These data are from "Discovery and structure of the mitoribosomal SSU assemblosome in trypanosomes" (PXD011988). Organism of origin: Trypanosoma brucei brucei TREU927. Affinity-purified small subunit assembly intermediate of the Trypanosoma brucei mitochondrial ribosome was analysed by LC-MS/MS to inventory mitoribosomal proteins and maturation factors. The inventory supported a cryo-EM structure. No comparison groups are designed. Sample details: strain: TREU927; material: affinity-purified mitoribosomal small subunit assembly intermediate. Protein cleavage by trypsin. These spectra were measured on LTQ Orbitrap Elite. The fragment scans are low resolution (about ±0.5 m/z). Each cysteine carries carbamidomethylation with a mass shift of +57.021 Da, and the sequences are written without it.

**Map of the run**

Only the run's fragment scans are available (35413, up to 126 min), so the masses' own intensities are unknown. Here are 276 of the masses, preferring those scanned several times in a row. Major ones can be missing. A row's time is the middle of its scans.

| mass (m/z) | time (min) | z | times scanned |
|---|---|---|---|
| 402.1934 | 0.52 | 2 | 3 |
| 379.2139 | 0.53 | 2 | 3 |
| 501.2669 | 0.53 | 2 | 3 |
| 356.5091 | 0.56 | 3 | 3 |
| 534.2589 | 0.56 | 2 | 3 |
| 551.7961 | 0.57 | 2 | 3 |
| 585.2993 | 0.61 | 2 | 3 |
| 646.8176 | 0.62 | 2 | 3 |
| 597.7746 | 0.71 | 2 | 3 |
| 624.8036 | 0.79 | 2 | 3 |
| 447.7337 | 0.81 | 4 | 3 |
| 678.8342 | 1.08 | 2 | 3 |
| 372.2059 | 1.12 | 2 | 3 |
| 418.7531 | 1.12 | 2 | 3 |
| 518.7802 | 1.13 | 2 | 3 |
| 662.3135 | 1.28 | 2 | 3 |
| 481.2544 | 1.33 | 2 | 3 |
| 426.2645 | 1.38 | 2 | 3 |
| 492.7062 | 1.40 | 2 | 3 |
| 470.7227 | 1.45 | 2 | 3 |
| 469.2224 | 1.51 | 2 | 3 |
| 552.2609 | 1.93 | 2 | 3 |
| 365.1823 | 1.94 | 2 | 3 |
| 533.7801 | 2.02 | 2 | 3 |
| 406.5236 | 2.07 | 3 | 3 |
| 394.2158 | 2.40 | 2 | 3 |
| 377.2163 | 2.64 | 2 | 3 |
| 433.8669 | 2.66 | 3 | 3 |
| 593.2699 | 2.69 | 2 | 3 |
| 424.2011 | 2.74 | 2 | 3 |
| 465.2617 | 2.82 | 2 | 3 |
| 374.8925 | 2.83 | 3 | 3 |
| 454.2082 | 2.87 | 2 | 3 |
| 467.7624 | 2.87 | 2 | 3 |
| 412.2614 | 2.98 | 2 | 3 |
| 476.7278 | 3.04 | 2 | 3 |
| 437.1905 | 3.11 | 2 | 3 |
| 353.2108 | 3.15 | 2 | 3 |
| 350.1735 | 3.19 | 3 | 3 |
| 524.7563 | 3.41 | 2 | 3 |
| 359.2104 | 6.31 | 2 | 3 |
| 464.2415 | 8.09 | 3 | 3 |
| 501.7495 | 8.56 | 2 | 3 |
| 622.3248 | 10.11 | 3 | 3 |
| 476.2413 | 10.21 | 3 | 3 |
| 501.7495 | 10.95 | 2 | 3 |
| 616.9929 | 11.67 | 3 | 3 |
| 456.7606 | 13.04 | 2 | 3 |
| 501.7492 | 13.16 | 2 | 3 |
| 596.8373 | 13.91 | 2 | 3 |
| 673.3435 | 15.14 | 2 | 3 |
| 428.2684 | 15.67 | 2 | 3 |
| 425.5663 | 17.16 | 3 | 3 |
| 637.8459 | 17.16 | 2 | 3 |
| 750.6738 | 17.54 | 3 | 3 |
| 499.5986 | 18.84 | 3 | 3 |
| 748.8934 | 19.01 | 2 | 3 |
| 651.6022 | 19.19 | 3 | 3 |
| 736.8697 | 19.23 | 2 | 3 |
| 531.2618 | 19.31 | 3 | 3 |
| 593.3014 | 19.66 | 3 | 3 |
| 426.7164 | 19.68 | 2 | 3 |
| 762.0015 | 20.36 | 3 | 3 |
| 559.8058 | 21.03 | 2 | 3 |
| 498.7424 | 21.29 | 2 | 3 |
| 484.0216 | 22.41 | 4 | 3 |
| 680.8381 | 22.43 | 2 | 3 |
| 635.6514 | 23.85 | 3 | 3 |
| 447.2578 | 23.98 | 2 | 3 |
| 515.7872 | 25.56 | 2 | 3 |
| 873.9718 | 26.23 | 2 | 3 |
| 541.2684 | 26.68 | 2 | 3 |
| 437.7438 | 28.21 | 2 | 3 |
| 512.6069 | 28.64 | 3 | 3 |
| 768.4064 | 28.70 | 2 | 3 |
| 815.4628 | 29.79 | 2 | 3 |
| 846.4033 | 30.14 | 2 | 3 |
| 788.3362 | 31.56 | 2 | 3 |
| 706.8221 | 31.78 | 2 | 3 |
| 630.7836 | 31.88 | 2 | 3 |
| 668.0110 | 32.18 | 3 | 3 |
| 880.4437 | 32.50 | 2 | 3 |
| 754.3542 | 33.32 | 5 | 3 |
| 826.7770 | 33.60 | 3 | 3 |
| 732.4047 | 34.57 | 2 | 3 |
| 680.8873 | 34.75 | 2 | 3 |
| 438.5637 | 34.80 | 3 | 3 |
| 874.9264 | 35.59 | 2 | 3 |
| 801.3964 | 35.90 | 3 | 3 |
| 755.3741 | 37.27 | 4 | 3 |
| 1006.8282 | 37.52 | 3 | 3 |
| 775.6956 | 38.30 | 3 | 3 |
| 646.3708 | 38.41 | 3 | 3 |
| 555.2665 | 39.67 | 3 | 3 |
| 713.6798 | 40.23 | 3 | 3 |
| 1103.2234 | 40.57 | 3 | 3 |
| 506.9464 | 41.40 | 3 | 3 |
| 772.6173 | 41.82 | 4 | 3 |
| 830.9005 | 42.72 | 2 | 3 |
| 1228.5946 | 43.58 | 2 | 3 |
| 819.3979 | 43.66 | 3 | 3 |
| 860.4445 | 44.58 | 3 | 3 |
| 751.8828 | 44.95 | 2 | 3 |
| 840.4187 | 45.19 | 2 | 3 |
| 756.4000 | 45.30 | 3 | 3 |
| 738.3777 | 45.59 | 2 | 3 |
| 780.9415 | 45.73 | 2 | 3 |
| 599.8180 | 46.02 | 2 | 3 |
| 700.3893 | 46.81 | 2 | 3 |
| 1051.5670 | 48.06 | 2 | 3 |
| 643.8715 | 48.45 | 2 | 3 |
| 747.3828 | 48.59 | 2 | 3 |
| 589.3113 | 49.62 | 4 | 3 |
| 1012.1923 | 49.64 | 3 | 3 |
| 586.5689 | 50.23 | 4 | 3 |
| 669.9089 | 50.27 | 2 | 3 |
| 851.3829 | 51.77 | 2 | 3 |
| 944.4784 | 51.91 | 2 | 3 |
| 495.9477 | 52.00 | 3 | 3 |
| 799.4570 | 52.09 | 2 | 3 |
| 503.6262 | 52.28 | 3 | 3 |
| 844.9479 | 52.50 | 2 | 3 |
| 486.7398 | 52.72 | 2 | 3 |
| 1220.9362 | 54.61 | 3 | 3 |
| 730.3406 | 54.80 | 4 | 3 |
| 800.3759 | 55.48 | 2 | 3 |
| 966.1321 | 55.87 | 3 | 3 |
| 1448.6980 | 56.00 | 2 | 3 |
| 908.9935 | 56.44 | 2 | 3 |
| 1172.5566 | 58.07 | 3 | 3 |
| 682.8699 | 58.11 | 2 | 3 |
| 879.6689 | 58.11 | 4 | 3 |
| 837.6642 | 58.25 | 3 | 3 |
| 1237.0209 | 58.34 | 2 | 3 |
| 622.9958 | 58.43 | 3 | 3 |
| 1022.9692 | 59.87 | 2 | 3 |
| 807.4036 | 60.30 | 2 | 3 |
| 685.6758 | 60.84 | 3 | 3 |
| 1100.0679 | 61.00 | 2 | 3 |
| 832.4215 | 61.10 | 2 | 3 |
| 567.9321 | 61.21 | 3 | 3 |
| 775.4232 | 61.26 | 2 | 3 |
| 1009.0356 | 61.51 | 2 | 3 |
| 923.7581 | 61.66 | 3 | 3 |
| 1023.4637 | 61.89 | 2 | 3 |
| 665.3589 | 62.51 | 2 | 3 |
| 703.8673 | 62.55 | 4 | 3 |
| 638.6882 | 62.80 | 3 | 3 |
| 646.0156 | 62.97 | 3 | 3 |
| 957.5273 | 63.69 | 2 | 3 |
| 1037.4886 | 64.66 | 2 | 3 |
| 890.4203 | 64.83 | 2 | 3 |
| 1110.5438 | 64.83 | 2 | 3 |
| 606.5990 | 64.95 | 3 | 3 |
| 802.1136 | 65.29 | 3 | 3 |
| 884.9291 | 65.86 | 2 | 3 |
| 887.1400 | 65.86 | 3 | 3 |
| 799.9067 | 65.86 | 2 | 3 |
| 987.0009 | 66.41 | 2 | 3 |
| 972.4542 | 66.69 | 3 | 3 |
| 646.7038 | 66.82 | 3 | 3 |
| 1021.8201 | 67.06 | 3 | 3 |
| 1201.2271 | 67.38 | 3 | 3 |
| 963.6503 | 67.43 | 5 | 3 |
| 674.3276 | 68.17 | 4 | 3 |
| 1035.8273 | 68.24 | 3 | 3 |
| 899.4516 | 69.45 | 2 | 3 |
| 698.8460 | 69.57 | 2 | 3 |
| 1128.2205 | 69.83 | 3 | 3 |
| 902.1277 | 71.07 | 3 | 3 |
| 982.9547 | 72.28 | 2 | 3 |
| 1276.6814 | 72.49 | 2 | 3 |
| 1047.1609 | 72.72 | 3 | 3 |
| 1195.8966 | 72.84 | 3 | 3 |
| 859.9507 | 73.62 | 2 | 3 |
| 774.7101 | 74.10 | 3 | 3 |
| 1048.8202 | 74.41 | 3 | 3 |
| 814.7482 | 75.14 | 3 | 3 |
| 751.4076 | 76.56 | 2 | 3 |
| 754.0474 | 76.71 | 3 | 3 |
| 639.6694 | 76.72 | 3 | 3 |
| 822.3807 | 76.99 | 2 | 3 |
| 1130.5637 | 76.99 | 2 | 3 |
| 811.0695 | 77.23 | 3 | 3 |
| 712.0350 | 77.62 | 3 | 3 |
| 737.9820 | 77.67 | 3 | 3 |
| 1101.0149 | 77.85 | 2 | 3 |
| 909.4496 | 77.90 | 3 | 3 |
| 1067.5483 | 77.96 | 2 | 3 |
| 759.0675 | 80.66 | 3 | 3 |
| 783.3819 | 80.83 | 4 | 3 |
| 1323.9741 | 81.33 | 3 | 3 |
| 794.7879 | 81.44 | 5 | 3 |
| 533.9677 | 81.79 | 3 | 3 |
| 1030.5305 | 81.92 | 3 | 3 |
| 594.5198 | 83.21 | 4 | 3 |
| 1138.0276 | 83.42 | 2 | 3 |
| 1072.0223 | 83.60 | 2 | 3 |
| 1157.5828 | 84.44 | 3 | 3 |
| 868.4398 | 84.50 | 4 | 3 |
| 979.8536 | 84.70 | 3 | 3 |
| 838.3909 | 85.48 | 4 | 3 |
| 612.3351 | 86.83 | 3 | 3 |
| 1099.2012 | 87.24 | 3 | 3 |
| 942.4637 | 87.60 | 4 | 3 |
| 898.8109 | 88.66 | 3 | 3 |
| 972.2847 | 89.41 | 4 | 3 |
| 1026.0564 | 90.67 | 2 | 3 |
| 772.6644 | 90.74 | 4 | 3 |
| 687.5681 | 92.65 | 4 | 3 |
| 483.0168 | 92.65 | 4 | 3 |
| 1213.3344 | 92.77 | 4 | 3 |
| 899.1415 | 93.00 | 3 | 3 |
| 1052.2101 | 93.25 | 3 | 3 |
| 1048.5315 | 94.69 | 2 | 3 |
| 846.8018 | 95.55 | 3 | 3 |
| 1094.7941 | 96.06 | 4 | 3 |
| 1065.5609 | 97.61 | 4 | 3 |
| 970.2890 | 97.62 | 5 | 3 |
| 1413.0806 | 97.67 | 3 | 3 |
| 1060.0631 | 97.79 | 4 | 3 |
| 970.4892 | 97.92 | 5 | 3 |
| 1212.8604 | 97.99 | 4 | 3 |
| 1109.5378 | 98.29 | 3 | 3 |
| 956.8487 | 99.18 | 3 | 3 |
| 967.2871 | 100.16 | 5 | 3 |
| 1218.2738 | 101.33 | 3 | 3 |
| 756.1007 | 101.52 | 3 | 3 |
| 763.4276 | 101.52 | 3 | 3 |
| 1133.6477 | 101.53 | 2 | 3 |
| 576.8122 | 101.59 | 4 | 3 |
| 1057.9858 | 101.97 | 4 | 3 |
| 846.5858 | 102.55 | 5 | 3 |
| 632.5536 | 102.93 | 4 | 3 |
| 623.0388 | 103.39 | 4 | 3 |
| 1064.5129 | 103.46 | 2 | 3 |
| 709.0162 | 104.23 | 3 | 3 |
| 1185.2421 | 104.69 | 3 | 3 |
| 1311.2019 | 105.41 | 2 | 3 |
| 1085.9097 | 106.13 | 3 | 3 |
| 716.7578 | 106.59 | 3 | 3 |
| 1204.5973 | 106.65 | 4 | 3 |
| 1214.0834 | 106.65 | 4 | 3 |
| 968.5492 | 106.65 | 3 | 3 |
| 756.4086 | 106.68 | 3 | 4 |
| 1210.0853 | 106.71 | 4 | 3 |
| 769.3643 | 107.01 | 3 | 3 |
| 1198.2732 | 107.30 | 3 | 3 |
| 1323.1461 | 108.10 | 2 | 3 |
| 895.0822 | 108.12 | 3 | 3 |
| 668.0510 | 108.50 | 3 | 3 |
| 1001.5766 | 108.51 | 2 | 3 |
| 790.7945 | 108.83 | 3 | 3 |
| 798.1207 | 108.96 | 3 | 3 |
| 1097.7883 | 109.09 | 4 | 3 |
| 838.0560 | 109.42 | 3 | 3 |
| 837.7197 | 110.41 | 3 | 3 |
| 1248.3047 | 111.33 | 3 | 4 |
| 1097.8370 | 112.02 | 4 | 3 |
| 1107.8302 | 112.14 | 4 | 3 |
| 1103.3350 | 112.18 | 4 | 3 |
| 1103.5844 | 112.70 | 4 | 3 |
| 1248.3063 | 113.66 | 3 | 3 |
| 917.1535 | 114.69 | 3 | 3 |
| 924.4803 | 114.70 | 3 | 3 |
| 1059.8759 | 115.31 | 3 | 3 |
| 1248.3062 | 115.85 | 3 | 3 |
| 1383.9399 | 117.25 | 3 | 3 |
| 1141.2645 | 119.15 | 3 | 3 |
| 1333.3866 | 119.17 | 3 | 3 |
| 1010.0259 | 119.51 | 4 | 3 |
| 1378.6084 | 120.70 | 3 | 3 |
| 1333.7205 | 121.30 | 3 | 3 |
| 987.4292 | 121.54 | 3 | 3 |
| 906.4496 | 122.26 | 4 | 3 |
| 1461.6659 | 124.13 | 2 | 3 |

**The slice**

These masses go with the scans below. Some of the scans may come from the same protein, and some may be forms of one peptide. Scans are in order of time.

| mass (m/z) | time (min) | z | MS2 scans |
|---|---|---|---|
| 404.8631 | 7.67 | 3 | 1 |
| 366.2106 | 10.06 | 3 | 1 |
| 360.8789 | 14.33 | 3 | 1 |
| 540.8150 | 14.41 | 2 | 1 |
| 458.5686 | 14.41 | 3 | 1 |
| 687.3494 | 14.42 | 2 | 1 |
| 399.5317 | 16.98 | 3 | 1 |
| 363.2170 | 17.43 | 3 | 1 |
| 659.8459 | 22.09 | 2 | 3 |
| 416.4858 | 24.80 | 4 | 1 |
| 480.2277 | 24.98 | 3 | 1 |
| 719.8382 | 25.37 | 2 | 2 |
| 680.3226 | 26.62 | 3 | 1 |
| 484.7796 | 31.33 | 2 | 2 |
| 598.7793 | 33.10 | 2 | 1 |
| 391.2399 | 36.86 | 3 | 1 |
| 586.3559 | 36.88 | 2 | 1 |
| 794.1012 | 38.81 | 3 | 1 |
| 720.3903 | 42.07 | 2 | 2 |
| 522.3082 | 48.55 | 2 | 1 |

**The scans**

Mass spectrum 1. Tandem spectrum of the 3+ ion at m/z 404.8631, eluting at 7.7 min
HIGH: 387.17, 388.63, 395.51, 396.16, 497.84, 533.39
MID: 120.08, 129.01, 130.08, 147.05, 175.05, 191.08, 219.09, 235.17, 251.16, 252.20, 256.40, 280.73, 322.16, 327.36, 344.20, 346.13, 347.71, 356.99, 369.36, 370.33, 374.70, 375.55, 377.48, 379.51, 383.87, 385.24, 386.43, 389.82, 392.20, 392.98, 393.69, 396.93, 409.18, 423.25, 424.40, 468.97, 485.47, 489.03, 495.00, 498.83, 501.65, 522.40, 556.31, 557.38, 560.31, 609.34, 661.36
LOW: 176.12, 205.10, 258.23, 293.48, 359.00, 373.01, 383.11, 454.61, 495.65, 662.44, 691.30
Ranked matches:
1) FAM[+15.9949]GHMLPHR, probability 99%
Source protein: Ribosomal protein L22p/L17e (Tb07.13M20.680, Q57Y86)
Fragment annotation:
120.08,imm F
175.05,y1+
191.08,a2+
219.09,b2+
280.73,b5++
327.36,y5++
346.13,b6++
392.20,y3-NH3+
393.69,b7-H2O++
395.51,y6++
409.18,y3+
423.25,b4+
424.40,y7++
497.84,y8++
522.40,y4+
533.39,y9++
560.31,b5+
691.30,b6+

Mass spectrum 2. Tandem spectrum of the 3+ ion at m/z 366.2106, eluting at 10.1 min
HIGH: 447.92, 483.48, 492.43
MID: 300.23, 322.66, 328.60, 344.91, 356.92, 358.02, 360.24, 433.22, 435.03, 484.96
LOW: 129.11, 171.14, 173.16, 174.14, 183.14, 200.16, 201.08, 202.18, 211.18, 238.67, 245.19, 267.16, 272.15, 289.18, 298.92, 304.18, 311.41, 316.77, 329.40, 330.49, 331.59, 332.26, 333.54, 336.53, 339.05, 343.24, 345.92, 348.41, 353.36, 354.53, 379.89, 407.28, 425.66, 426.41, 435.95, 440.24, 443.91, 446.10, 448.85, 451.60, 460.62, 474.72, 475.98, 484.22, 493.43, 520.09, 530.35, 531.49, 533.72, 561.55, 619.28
Ranked matches:
1) LPQHTLLM[+15.9949]K, probability 98%
Source protein: Ribosomal protein L22p/L17e (Tb07.13M20.680, Q57Y86)
Fragment annotation:
322.66,y8-H2O+++
328.60,y8+++
339.05,b3+
360.24,prec-H2O+++
435.03,y7-H2O++ or y7-NH3++
492.43,y8++
520.09,y4+

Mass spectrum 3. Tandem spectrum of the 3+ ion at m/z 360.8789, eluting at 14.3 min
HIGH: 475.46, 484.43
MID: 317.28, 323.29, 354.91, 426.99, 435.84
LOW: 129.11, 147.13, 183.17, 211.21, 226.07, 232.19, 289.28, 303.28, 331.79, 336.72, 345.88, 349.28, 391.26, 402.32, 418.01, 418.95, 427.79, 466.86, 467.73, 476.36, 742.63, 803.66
Ranked matches:
1) LPQHTLLMK, probability 99%
Source protein: Ribosomal protein L22p/L17e (Tb07.13M20.680, Q57Y86)
Fragment annotation:
183.17,a2+
211.21,b2+
303.28,y5++
317.28,y8-H2O+++
323.29,y8+++
345.88,b6++
354.91,prec-H2O+++
391.26,y3+
426.99,y7-H2O++
435.84,y7++
475.46,y8-H2O++
484.43,y8++

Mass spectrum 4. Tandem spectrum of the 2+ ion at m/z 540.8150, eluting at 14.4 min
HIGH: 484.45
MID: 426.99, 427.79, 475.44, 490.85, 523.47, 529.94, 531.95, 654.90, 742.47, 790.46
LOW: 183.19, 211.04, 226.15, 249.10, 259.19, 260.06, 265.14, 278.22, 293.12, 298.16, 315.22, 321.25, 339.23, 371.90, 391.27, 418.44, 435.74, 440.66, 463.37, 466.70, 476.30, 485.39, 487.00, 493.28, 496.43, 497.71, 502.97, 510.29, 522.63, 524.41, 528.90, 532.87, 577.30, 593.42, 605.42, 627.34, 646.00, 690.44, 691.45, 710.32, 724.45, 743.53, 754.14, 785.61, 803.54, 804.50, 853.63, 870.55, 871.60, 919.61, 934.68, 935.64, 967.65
Ranked matches:
1) LPQHTLLMK, probability 99%
Source protein: Ribosomal protein L22p/L17e (Tb07.13M20.680, Q57Y86)
Fragment annotation:
278.22,y2+
321.25,b3-H2O+
391.27,y3+
426.99,y7-H2O++
475.44,y8-H2O++
484.45,y8++
531.95,prec-H2O++
605.42,y5+
690.44,b6+
742.47,y6+
743.53,y6+ 13C
803.54,b7+
804.50,b7+ 13C
870.55,y7+
871.60,y7+ 13C
934.68,b8+
935.64,b8+ 13C
967.65,y8+

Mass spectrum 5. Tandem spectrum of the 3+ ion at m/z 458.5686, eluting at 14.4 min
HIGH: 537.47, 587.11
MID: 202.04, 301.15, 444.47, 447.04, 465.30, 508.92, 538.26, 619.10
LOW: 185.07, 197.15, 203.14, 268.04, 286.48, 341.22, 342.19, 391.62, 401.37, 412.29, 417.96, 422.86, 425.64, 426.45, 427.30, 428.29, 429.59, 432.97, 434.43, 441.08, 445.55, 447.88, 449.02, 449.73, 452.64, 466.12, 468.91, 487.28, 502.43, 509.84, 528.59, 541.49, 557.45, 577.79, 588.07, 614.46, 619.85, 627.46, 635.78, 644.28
Ranked matches:
1) SNVGSQFLHTQR, probability 99%
Source protein: Ribosomal protein L22p/L17e (Tb07.13M20.680, Q57Y86)
Fragment annotation:
202.04,b2+
301.15,b3+
341.22,b4-NH3+
465.30,y7++
508.92,y8++
537.47,y9++
587.11,y10++

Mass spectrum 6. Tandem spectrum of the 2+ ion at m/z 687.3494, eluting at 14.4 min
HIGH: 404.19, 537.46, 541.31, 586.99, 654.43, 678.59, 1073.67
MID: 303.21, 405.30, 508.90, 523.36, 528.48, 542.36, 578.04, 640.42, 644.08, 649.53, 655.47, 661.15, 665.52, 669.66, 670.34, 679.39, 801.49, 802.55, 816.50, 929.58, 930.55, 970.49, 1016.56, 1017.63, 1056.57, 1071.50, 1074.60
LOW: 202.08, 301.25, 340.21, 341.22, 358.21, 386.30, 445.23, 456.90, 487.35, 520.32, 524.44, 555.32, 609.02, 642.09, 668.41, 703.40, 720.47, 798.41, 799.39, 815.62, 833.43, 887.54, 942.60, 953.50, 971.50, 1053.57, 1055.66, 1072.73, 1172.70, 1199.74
The same neutral mass as scan 5, in a different charge state and at about the same time. Shared peaks include that scan's b2+, b3+, y8++, y9++ and y10++.
Ranked matches:
1) SNVGSQFLHTQR, probability 99%
Source protein: Ribosomal protein L22p/L17e (Tb07.13M20.680, Q57Y86)
Fragment annotation:
202.08,b2+
301.25,b3+
303.21,y2+
340.21,b4-H2O+
341.22,b4-NH3+
358.21,b4+
386.30,y3-H2O+
404.19,y3+
405.30,y3+ 13C
445.23,b5+
508.90,y8++
523.36,y4-H2O+
524.44,y4-H2O+ 13C
528.48,y9-H2O++
537.46,y9++
541.31,y4+
542.36,y4+ 13C
555.32,b6-H2O+
578.04,y10-H2O++
586.99,y10++
654.43,y5+
655.47,y5+ 13C
678.59,prec-H2O++
703.40,b7-NH3+
720.47,b7+
801.49,y6+
802.55,y6+ 13C
816.50,b8-NH3+
833.43,b8+
929.58,y7+
930.55,y7+ 13C
953.50,b9-NH3+
970.49,b9+
971.50,b9+ 13C
1016.56,y8+
1017.63,y8+ 13C
1053.57,b10-H2O+
1055.66,y9-H2O+
1056.57,y9-NH3+
1071.50,b10+
1073.67,y9+
1074.60,y9+ 13C
1172.70,y10+
1199.74,b11+

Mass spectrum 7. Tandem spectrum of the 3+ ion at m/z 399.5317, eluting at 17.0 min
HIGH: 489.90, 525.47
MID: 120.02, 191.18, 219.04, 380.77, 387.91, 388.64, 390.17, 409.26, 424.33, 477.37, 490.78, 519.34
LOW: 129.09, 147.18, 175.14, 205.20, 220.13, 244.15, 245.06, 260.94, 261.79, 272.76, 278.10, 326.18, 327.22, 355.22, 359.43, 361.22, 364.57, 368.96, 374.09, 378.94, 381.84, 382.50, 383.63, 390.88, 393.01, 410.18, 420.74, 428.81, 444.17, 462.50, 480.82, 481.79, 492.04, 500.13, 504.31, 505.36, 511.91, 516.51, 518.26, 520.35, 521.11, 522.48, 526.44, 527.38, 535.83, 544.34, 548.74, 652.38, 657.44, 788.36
Relative to scan 1, this peptide measures about 15.99 Da lighter. Recurring here: scan 1's b2+, y3+ and y7++. Shifted by that mass, divided by the ion's charge: that scan's b5+ to 544.34, b5++ to 272.76, y8++ to 489.90, y9++ to 525.47.
Ranked matches:
1) FAMGHMLPHR, probability 99%
Source protein: Ribosomal protein L22p/L17e (Tb07.13M20.680, Q57Y86)
Fragment annotation:
120.02,imm F
191.18,a2+
219.04,b2+
272.76,b5++
409.26,y3+
410.18,y3+ 13C
424.33,y7++
489.90,y8++
525.47,y9++
544.34,b5+

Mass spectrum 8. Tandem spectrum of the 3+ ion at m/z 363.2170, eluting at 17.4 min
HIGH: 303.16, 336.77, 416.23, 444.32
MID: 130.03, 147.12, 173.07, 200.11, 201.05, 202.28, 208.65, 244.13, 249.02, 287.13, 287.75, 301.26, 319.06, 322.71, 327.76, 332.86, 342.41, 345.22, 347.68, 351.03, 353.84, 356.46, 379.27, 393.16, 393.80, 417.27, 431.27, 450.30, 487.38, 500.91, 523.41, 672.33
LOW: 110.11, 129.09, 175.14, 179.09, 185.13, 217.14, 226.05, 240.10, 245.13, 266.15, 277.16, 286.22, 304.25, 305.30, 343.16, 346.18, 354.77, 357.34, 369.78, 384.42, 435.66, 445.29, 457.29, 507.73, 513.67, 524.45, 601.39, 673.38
Ranked matches:
1) SLRPFAIQR, probability 99%
Source protein: Ribosomal protein L22p/L17e (Tb07.13M20.680, Q57Y86)
Fragment annotation:
173.07,a2+
175.14,y1+
201.05,b2+
208.65,y3++
244.13,y4++
301.26,b5++
303.16,y2+
336.77,b6++
393.16,b7++
416.23,y3+
417.27,y3+ 13C
444.32,y7++
487.38,y4+
500.91,y8++
601.39,b5+
672.33,b6+
673.38,b6+ 13C

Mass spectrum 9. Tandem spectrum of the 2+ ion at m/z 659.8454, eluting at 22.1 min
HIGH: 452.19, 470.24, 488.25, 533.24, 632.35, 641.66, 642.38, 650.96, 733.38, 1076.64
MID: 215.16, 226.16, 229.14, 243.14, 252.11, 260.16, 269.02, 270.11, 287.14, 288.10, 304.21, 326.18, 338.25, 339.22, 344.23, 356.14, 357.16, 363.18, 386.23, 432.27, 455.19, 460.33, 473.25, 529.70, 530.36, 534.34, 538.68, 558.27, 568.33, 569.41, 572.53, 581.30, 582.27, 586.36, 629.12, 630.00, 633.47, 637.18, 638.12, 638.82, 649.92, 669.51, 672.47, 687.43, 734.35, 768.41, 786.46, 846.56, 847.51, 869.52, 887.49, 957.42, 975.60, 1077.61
Ranked matches:
1) LETELTVTQER, probability 99%
Source protein: Ribosomal protein L22p/L17e (Tb07.13M20.680, Q57Y86)
Fragment annotation:
215.16,a2+
243.14,b2+
287.14,y2-NH3+
304.21,y2+
326.18,b3-H2O+
344.23,b3+
432.27,y3+
455.19,b4-H2O+
473.25,b4+
488.25,y8++
533.24,y4+
534.34,y4+ 13C
558.27,a5+
568.33,b5-H2O+
569.41,b5-H2O+ 13C
586.36,b5+
632.35,y5+
633.47,y5+ 13C
650.96,prec-H2O++
669.51,b6-H2O+
687.43,b6+
733.38,y6+
734.35,y6+ 13C
768.41,b7-H2O+
786.46,b7+
846.56,y7+
847.51,y7+ 13C
869.52,b8-H2O+
887.49,b8+
975.60,y8+
1076.64,y9+
1077.61,y9+ 13C

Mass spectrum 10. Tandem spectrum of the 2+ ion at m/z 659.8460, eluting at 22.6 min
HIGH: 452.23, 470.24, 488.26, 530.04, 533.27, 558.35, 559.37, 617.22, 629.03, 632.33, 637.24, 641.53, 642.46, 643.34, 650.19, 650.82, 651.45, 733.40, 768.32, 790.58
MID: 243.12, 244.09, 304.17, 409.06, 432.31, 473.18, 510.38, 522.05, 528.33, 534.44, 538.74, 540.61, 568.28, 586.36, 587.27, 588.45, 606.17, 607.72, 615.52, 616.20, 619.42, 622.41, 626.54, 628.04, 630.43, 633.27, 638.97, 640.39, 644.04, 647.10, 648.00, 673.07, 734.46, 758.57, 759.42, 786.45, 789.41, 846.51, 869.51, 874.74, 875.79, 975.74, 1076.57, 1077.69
The same precursor as scan 9. Recurring here: that scan's y2+, y3+, y4+, y5+, y6+, y7+, y8++ and y9+.
Ranked matches:
1) LETELTVTQER, probability 99%
Source protein: Ribosomal protein L22p/L17e (Tb07.13M20.680, Q57Y86)
Fragment annotation:
243.12,b2+
304.17,y2+
432.31,y3+
473.18,b4+
488.26,y8++
533.27,y4+
534.44,y4+ 13C
538.74,y9++
568.28,b5-H2O+
586.36,b5+
632.33,y5+
633.27,y5+ 13C
650.82,prec-H2O++
733.40,y6+
734.46,y6+ 13C
786.45,b7+
846.51,y7+
869.51,b8-H2O+
1076.57,y9+

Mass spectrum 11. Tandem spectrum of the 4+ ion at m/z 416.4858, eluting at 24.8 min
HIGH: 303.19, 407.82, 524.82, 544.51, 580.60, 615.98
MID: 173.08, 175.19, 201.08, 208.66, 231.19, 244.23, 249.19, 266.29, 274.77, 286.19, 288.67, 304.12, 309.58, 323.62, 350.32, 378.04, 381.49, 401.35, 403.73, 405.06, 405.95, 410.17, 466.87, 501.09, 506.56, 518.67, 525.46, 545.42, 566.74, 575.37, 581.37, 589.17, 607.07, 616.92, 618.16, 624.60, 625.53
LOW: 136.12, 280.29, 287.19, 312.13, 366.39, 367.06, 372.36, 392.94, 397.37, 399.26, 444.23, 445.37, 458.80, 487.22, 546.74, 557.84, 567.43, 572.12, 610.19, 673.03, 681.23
Relative to scan 8, the neutral mass is about 575.28 Da heavier. Shared peaks include scan 8's y1+, y2+, y4+ and y8++. Shifted by that mass, divided by the ion's charge: scan 8's b5++ to 589.17 (b9++ here), b6++ to 624.60 (b10++ here).
Ranked matches:
1) KHYFSLRPFAIQR, probability 99%
Source protein: Ribosomal protein L22p/L17e (Tb07.13M20.680, Q57Y86)
Fragment annotation:
136.12,imm Y
175.19,y1+
249.19,b2-NH3+
266.29,b2+
286.19,y2-NH3+
288.67,b4++
303.19,y2+
366.39,y6++
401.35,a3+
466.87,b7++ or y11+++
487.22,y4+
501.09,y8++
544.51,y9++
589.17,b9++
624.60,b10++

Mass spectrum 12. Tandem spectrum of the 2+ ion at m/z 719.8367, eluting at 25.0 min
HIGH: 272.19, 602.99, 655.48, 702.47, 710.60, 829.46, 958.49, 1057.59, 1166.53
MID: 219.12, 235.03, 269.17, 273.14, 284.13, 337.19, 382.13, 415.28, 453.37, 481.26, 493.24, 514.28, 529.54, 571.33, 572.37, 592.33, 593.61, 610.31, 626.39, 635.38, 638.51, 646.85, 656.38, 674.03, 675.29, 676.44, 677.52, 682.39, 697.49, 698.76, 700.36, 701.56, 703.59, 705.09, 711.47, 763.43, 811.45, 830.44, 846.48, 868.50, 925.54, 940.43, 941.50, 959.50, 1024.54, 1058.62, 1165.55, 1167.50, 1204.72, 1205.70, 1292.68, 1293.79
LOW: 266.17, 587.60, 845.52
Ranked matches:
1) YAFVEEEGVMHK, probability 99%
Source protein: Ribosomal protein L22p/L17e (Tb07.13M20.680, Q57Y86)
Fragment annotation:
235.03,b2+
266.17,y2-H2O+
284.13,y2+
382.13,b3+
415.28,y3+
453.37,a4+
481.26,b4+
514.28,y4+
529.54,y9++
571.33,y5+
572.37,y5+ 13C
592.33,b5-H2O+
602.99,y10++
610.31,b5+
638.51,y11++
646.85,b11++
682.39,y6-H2O+
700.36,y6+
710.60,prec-H2O++
811.45,y7-H2O+
829.46,y7+
830.44,y7+ 13C
868.50,b7+
925.54,b8+
940.43,y8-H2O+
958.49,y8+
959.50,y8+ 13C
1024.54,b9+
1057.59,y9+
1058.62,y9+ 13C
1204.72,y10+
1205.70,y10+ 13C
1292.68,b11+
1293.79,b11+ 13C

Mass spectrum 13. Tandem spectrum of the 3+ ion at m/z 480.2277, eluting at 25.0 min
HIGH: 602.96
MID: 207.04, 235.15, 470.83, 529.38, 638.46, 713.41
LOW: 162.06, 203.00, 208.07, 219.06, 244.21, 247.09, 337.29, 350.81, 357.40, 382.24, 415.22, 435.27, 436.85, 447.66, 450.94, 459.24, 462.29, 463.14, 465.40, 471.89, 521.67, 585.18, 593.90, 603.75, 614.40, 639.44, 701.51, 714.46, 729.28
The same neutral mass as scan 12, in a different charge state and at about the same time. Recurring here: scan 12's b2+, b3+, y9++, y10++ and y11++.
Ranked matches:
1) YAFVEEEGVMHK, probability 90%
Source protein: Ribosomal protein L22p/L17e (Tb07.13M20.680, Q57Y86)
Fragment annotation:
207.04,a2+
235.15,b2+
382.24,b3+
470.83,y8-H2O++
529.38,y9++
602.96,y10++
638.46,y11++

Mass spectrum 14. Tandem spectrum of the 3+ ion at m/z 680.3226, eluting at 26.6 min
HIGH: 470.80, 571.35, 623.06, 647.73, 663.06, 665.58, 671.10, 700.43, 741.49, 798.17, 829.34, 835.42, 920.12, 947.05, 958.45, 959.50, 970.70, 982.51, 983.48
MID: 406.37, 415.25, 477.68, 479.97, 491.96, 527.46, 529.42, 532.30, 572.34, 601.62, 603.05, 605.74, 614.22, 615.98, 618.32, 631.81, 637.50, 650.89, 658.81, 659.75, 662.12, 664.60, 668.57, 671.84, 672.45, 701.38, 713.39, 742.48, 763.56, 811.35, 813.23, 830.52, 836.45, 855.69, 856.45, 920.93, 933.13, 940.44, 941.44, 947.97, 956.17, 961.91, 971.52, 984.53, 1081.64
Relative to scan 13, this peptide measures about 600.28 Da heavier. Recurring here: that scan's y9++ and y10++. Shifted by that mass: that scan's b2+ to 835.42 (b7+ here), b3+ to 982.51 (b8+ here).
Ranked matches:
1) VTEDRYAFVEEEGVMHK, probability 99%
Source protein: Ribosomal protein L22p/L17e (Tb07.13M20.680, Q57Y86)
Fragment annotation:
415.25,y3+
479.97,y8++
491.96,b8++
529.42,y9++
532.30,b9-H2O++ or y13+++
571.35,y5+
572.34,y5+ 13C
603.05,y10++
605.74,b10++
647.73,y16+++
700.43,y6+
763.56,b13++
798.17,y13++
829.34,y7+
830.52,y7+ 13C
835.42,b7+
836.45,b7+ 13C
855.69,y14++
920.12,y15++
947.05,b16++
958.45,y8+
959.50,y8+ 13C
970.70,y16++
982.51,b8+
983.48,b8+ 13C
1081.64,b9+

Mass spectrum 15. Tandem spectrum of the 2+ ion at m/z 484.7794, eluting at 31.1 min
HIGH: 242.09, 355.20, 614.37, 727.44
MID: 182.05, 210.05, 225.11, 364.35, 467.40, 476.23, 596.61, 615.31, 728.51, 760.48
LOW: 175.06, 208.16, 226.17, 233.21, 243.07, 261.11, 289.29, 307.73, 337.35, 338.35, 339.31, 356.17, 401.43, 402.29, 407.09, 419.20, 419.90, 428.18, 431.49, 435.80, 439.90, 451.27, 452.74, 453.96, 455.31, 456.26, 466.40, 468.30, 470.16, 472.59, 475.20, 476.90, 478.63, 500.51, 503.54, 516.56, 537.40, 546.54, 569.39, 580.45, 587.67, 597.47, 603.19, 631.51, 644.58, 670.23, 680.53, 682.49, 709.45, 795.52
Ranked matches:
1) LQLPDINR, probability 99%
Source protein: Ribosomal protein L22p/L17e (Tb07.13M20.680, Q57Y86)
Fragment annotation:
225.11,b2-NH3+
242.09,b2+
355.20,b3+
356.17,b3+ 13C
364.35,y6++
402.29,y3+
614.37,y5+
615.31,y5+ 13C
709.45,y6-H2O+
727.44,y6+
728.51,y6+ 13C

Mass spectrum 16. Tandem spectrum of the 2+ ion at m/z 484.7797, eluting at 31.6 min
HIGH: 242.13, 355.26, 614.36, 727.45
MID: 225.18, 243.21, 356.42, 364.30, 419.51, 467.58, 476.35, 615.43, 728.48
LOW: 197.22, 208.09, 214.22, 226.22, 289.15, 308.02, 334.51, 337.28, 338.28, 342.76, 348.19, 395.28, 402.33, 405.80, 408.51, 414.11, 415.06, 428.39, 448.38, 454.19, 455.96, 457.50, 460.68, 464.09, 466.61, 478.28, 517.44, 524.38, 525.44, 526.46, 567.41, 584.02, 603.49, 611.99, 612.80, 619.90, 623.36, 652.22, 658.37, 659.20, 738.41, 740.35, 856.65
The same precursor as scan 15. Recurring here: that scan's b2+, b3+, y3+, y5+, y6+ and y6++.
Ranked matches:
1) LQLPDINR, probability 99%
Source protein: Ribosomal protein L22p/L17e (Tb07.13M20.680, Q57Y86)
Fragment annotation:
225.18,b2-NH3+
242.13,b2+
355.26,b3+
356.42,b3+ 13C
364.30,y6++
402.33,y3+
428.39,y7++
614.36,y5+
615.43,y5+ 13C
727.45,y6+
728.48,y6+ 13C

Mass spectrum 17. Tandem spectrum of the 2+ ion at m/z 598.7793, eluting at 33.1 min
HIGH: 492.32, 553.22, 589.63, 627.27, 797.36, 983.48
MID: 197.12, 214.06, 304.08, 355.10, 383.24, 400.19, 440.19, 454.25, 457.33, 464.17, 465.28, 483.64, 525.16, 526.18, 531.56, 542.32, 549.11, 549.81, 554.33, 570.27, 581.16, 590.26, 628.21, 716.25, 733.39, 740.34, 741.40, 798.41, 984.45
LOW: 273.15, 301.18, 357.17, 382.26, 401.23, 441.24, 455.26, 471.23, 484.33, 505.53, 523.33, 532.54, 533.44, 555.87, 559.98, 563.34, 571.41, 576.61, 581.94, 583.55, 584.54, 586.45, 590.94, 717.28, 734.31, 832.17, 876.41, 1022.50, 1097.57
Ranked matches:
1) VNWGLYCER, probability 99%
Source protein: Ribosomal protein L22p/L17e (Tb07.13M20.680, Q57Y86)
Fragment annotation:
197.12,b2-NH3+
214.06,b2+
304.08,y2+
382.26,b3-H2O+
383.24,b3-NH3+
400.19,b3+
401.23,b3+ 13C
440.19,b4-NH3+
441.24,b4-NH3+ 13C
457.33,b4+
464.17,y3+
465.28,y3+ 13C
492.32,y7++
542.32,a5+
549.11,y8++
553.22,b5-NH3+
554.33,b5-NH3+ 13C
570.27,b5+
571.41,b5+ 13C
589.63,prec-H2O++
627.27,y4+
628.21,y4+ 13C
716.25,b6-NH3+
717.28,b6-NH3+ 13C
733.39,b6+
740.34,y5+
741.40,y5+ 13C
797.36,y6+
798.41,y6+ 13C
876.41,b7-NH3+
983.48,y7+
984.45,y7+ 13C
1022.50,b8+
1097.57,y8+

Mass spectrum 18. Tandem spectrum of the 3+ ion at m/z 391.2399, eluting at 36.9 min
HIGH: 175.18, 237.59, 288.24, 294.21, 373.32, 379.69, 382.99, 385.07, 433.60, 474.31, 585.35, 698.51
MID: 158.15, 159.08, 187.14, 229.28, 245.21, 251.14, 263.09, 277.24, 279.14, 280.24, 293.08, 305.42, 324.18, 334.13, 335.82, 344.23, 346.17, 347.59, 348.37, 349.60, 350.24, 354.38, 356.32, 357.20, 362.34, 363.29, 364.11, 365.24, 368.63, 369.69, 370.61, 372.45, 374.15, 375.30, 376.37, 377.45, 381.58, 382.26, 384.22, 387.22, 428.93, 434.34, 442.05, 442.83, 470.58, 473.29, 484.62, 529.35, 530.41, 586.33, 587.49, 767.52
Ranked matches:
1) KLDIDISVIR, probability 99%
Source protein: Ribosomal protein L22p/L17e (Tb07.13M20.680, Q57Y86)
Fragment annotation:
158.15,y1-NH3+
175.18,y1+
237.59,y4++
288.24,y2+
294.21,y5++
357.20,b3+
387.22,y3+
442.83,b8++
474.31,y4+
585.35,b5+
586.33,b5+ 13C
698.51,b6+

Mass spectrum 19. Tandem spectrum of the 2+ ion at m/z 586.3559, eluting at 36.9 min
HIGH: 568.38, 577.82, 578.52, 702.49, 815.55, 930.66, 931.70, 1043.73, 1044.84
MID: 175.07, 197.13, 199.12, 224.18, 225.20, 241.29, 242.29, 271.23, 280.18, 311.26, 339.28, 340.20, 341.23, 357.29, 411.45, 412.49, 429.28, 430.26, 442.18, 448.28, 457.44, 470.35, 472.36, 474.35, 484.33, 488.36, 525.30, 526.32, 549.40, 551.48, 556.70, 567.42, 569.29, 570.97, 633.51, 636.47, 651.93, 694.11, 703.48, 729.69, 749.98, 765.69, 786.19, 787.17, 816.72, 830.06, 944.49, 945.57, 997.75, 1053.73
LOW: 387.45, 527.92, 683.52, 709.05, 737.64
The same neutral mass as scan 18, in a different charge state and at about the same time. Shared peaks include scan 18's b3+, y1+, y3+ and y4+.
Ranked matches:
1) KLDIDISVIR, probability 99%
Source protein: Ribosomal protein L22p/L17e (Tb07.13M20.680, Q57Y86)
Fragment annotation:
175.07,y1+
224.18,b2-H2O+
242.29,b2+
271.23,y2-NH3+
339.28,b3-H2O+
340.20,b3-NH3+
357.29,b3+
387.45,y3+
470.35,b4+
474.35,y4+
567.42,b5-H2O+
568.38,b5-NH3+
569.29,b5-NH3+ 13C
577.82,prec-H2O++
702.49,y6+
703.48,y6+ 13C
815.55,y7+
816.72,y7+ 13C
930.66,y8+
931.70,y8+ 13C
997.75,b9+
1043.73,y9+
1044.84,y9+ 13C

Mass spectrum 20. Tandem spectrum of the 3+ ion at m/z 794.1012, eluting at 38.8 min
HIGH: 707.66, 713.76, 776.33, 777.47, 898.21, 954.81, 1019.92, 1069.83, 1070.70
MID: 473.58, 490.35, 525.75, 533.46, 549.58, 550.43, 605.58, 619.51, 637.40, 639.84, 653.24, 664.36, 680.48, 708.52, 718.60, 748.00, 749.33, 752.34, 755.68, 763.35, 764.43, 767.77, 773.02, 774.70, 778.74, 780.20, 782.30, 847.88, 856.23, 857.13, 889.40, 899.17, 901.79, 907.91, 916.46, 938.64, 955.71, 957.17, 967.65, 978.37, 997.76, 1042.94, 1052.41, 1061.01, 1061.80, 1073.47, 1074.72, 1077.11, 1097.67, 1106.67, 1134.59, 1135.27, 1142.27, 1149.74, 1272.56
Compared with scan 4, the neutral mass is about 1299.67 Da heavier. The peaks in common include scan 4's y5+ and y8+. Shifted by that mass, divided by the ion's charge: that scan's y8++ to 1134.59 (y19++ here).
Ranked matches:
1) LETELTVTQERLPQHTLLMK, probability 80%
Source protein: Ribosomal protein L22p/L17e (Tb07.13M20.680, Q57Y86), if the peptide is right
Fragment annotation:
605.58,y5+
707.66,b12++
713.76,y18+++
847.88,y14++
898.21,y15++
954.81,y16++
967.65,y8+
1052.41,b18++
1069.83,y18++
1134.59,y19++

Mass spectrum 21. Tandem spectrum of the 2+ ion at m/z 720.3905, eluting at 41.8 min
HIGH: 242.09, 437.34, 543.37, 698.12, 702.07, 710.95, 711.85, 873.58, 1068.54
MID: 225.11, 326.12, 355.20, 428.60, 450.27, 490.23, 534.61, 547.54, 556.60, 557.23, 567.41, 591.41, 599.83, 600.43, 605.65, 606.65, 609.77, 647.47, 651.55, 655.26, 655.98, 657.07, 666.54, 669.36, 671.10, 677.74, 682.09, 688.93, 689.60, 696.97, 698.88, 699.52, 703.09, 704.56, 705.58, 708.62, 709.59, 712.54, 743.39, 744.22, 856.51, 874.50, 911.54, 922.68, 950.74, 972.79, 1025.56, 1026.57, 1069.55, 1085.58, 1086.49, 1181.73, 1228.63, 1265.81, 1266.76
Relative to scan 16, this peptide measures about 471.22 Da heavier. Shared peaks include that scan's b2+ and b3+. Shifted by that mass, divided by the ion's charge: that scan's y3+ to 873.58 (y6+ here), y5+ to 1085.58 (y8+ here), y6++ to 599.83 (y9++ here).
Ranked matches:
1) LQLPDINRWER, probability 99%
Source protein: Ribosomal protein L22p/L17e (Tb07.13M20.680, Q57Y86)
Fragment annotation:
225.11,b2-NH3+
242.09,b2+
355.20,b3+
437.34,y6++
490.23,y3+
543.37,y8++
567.41,b5+
599.83,y9++
710.95,prec-H2O++
743.39,y5-NH3+
856.51,y6-NH3+
873.58,y6+
874.50,y6+ 13C
950.74,b8+
1068.54,y8-NH3+
1069.55,y8-NH3+ 13C
1085.58,y8+
1181.73,y9-NH3+
1265.81,b10+
1266.76,b10+ 13C

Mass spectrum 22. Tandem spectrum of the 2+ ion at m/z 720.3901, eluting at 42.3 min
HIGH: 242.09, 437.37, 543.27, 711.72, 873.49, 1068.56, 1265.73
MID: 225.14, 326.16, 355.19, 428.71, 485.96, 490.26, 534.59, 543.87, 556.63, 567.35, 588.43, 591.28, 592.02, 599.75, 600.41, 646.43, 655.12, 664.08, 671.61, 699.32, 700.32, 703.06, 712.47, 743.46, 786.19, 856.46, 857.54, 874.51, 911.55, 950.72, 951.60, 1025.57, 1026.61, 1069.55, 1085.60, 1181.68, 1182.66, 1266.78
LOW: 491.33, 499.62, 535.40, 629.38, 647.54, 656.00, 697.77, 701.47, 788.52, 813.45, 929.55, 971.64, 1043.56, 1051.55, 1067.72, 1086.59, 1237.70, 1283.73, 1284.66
The same precursor as scan 21. Recurring here: that scan's b5+, b10+, y3+, y6+, y6++, y8+, y8++ and y9++.
Ranked matches:
1) LQLPDINRWER, probability 99%
Source protein: Ribosomal protein L22p/L17e (Tb07.13M20.680, Q57Y86)
Fragment annotation:
225.14,b2-NH3+
242.09,b2+
355.19,b3+
437.37,y6++
490.26,y3+
491.33,y3+ 13C
543.27,y8++
567.35,b5+
599.75,y9++
629.38,y4-NH3+
646.43,y4+
647.54,y4+ 13C
664.08,y10++
711.72,prec-H2O++
743.46,y5-NH3+
856.46,y6-NH3+
857.54,y6-NH3+ 13C
873.49,y6+
874.51,y6+ 13C
1068.56,y8-NH3+
1069.55,y8-NH3+ 13C
1085.60,y8+
1086.59,y8+ 13C
1181.68,y9-NH3+
1182.66,y9-NH3+ 13C
1237.70,a10+
1265.73,b10+
1266.78,b10+ 13C

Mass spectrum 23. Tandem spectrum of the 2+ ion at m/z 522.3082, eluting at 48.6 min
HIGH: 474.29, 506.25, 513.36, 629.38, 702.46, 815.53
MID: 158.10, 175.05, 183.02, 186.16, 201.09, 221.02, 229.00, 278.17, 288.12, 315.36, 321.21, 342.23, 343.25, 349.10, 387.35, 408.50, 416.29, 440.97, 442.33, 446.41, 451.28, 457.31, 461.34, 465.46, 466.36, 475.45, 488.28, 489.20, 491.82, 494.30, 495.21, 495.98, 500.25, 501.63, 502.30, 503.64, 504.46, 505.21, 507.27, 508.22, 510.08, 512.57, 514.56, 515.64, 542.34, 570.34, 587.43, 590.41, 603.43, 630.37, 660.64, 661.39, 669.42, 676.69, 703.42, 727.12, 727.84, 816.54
Relative to scan 19, this peptide measures about 128.10 Da lighter. The peaks in common include that scan's y1+, y3+, y4+, y6+ and y7+. Moved by the same mass: that scan's b4+ to 342.23 (b3+ here).
Ranked matches:
1) LDIDISVIR, probability 99%
Source protein: Ribosomal protein L22p/L17e (Tb07.13M20.680, Q57Y86)
Fragment annotation:
158.10,y1-NH3+
175.05,y1+
201.09,a2+
288.12,y2+
342.23,b3+
387.35,y3+
408.50,y7++
457.31,b4+ or y4-NH3+
474.29,y4+
475.45,y4+ 13C
513.36,prec-H2O++
570.34,b5+
587.43,y5+
629.38,a6+
702.46,y6+
703.42,y6+ 13C
815.53,y7+
816.54,y7+ 13C

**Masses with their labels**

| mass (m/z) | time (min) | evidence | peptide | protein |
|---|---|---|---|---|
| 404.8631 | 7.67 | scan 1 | FAM[+15.9949]GHMLPHR | Tb07.13M20.680 |
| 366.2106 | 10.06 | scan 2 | LPQHTLLM[+15.9949]K | Tb07.13M20.680 |
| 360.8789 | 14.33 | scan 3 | LPQHTLLMK | Tb07.13M20.680 |
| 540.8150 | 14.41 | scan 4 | LPQHTLLMK | Tb07.13M20.680 |
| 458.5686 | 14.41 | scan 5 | SNVGSQFLHTQR | Tb07.13M20.680 |
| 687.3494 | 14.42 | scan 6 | SNVGSQFLHTQR | Tb07.13M20.680 |
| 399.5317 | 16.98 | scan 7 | FAMGHMLPHR | Tb07.13M20.680 |
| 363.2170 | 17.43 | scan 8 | SLRPFAIQR | Tb07.13M20.680 |
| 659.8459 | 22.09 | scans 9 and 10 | LETELTVTQER | Tb07.13M20.680 |
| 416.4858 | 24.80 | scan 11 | KHYFSLRPFAIQR | Tb07.13M20.680 |
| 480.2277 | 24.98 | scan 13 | YAFVEEEGVMHK | Tb07.13M20.680 |
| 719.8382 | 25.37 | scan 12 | YAFVEEEGVMHK | Tb07.13M20.680 |
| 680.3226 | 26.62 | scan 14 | VTEDRYAFVEEEGVMHK | Tb07.13M20.680 |
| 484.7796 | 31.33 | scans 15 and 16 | LQLPDINR | Tb07.13M20.680 |
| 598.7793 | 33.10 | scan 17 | VNWGLYCER | Tb07.13M20.680 |
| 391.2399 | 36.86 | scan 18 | KLDIDISVIR | Tb07.13M20.680 |
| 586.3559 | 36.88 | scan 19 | KLDIDISVIR | Tb07.13M20.680 |
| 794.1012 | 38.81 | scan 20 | LETELTVTQERLPQHTLLMK (uncertain) | Tb07.13M20.680, if the peptide is right |
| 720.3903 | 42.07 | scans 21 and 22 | LQLPDINRWER | Tb07.13M20.680 |
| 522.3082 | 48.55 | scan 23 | LDIDISVIR | Tb07.13M20.680 |

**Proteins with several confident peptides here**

- Scans 1, 2, 3, 4, 5, 6, 7, 8, 9, 10, 11, 12, 13, 14, 15, 16, 17, 18, 19, 21, 22 and 23: 13 peptides of Ribosomal protein L22p/L17e (Tb07.13M20.680, Q57Y86). These scans cover residues 8-29, 39-51, 74-84, 91-136 and 144-153 of its 278 residues. Scan 20 may belong here too.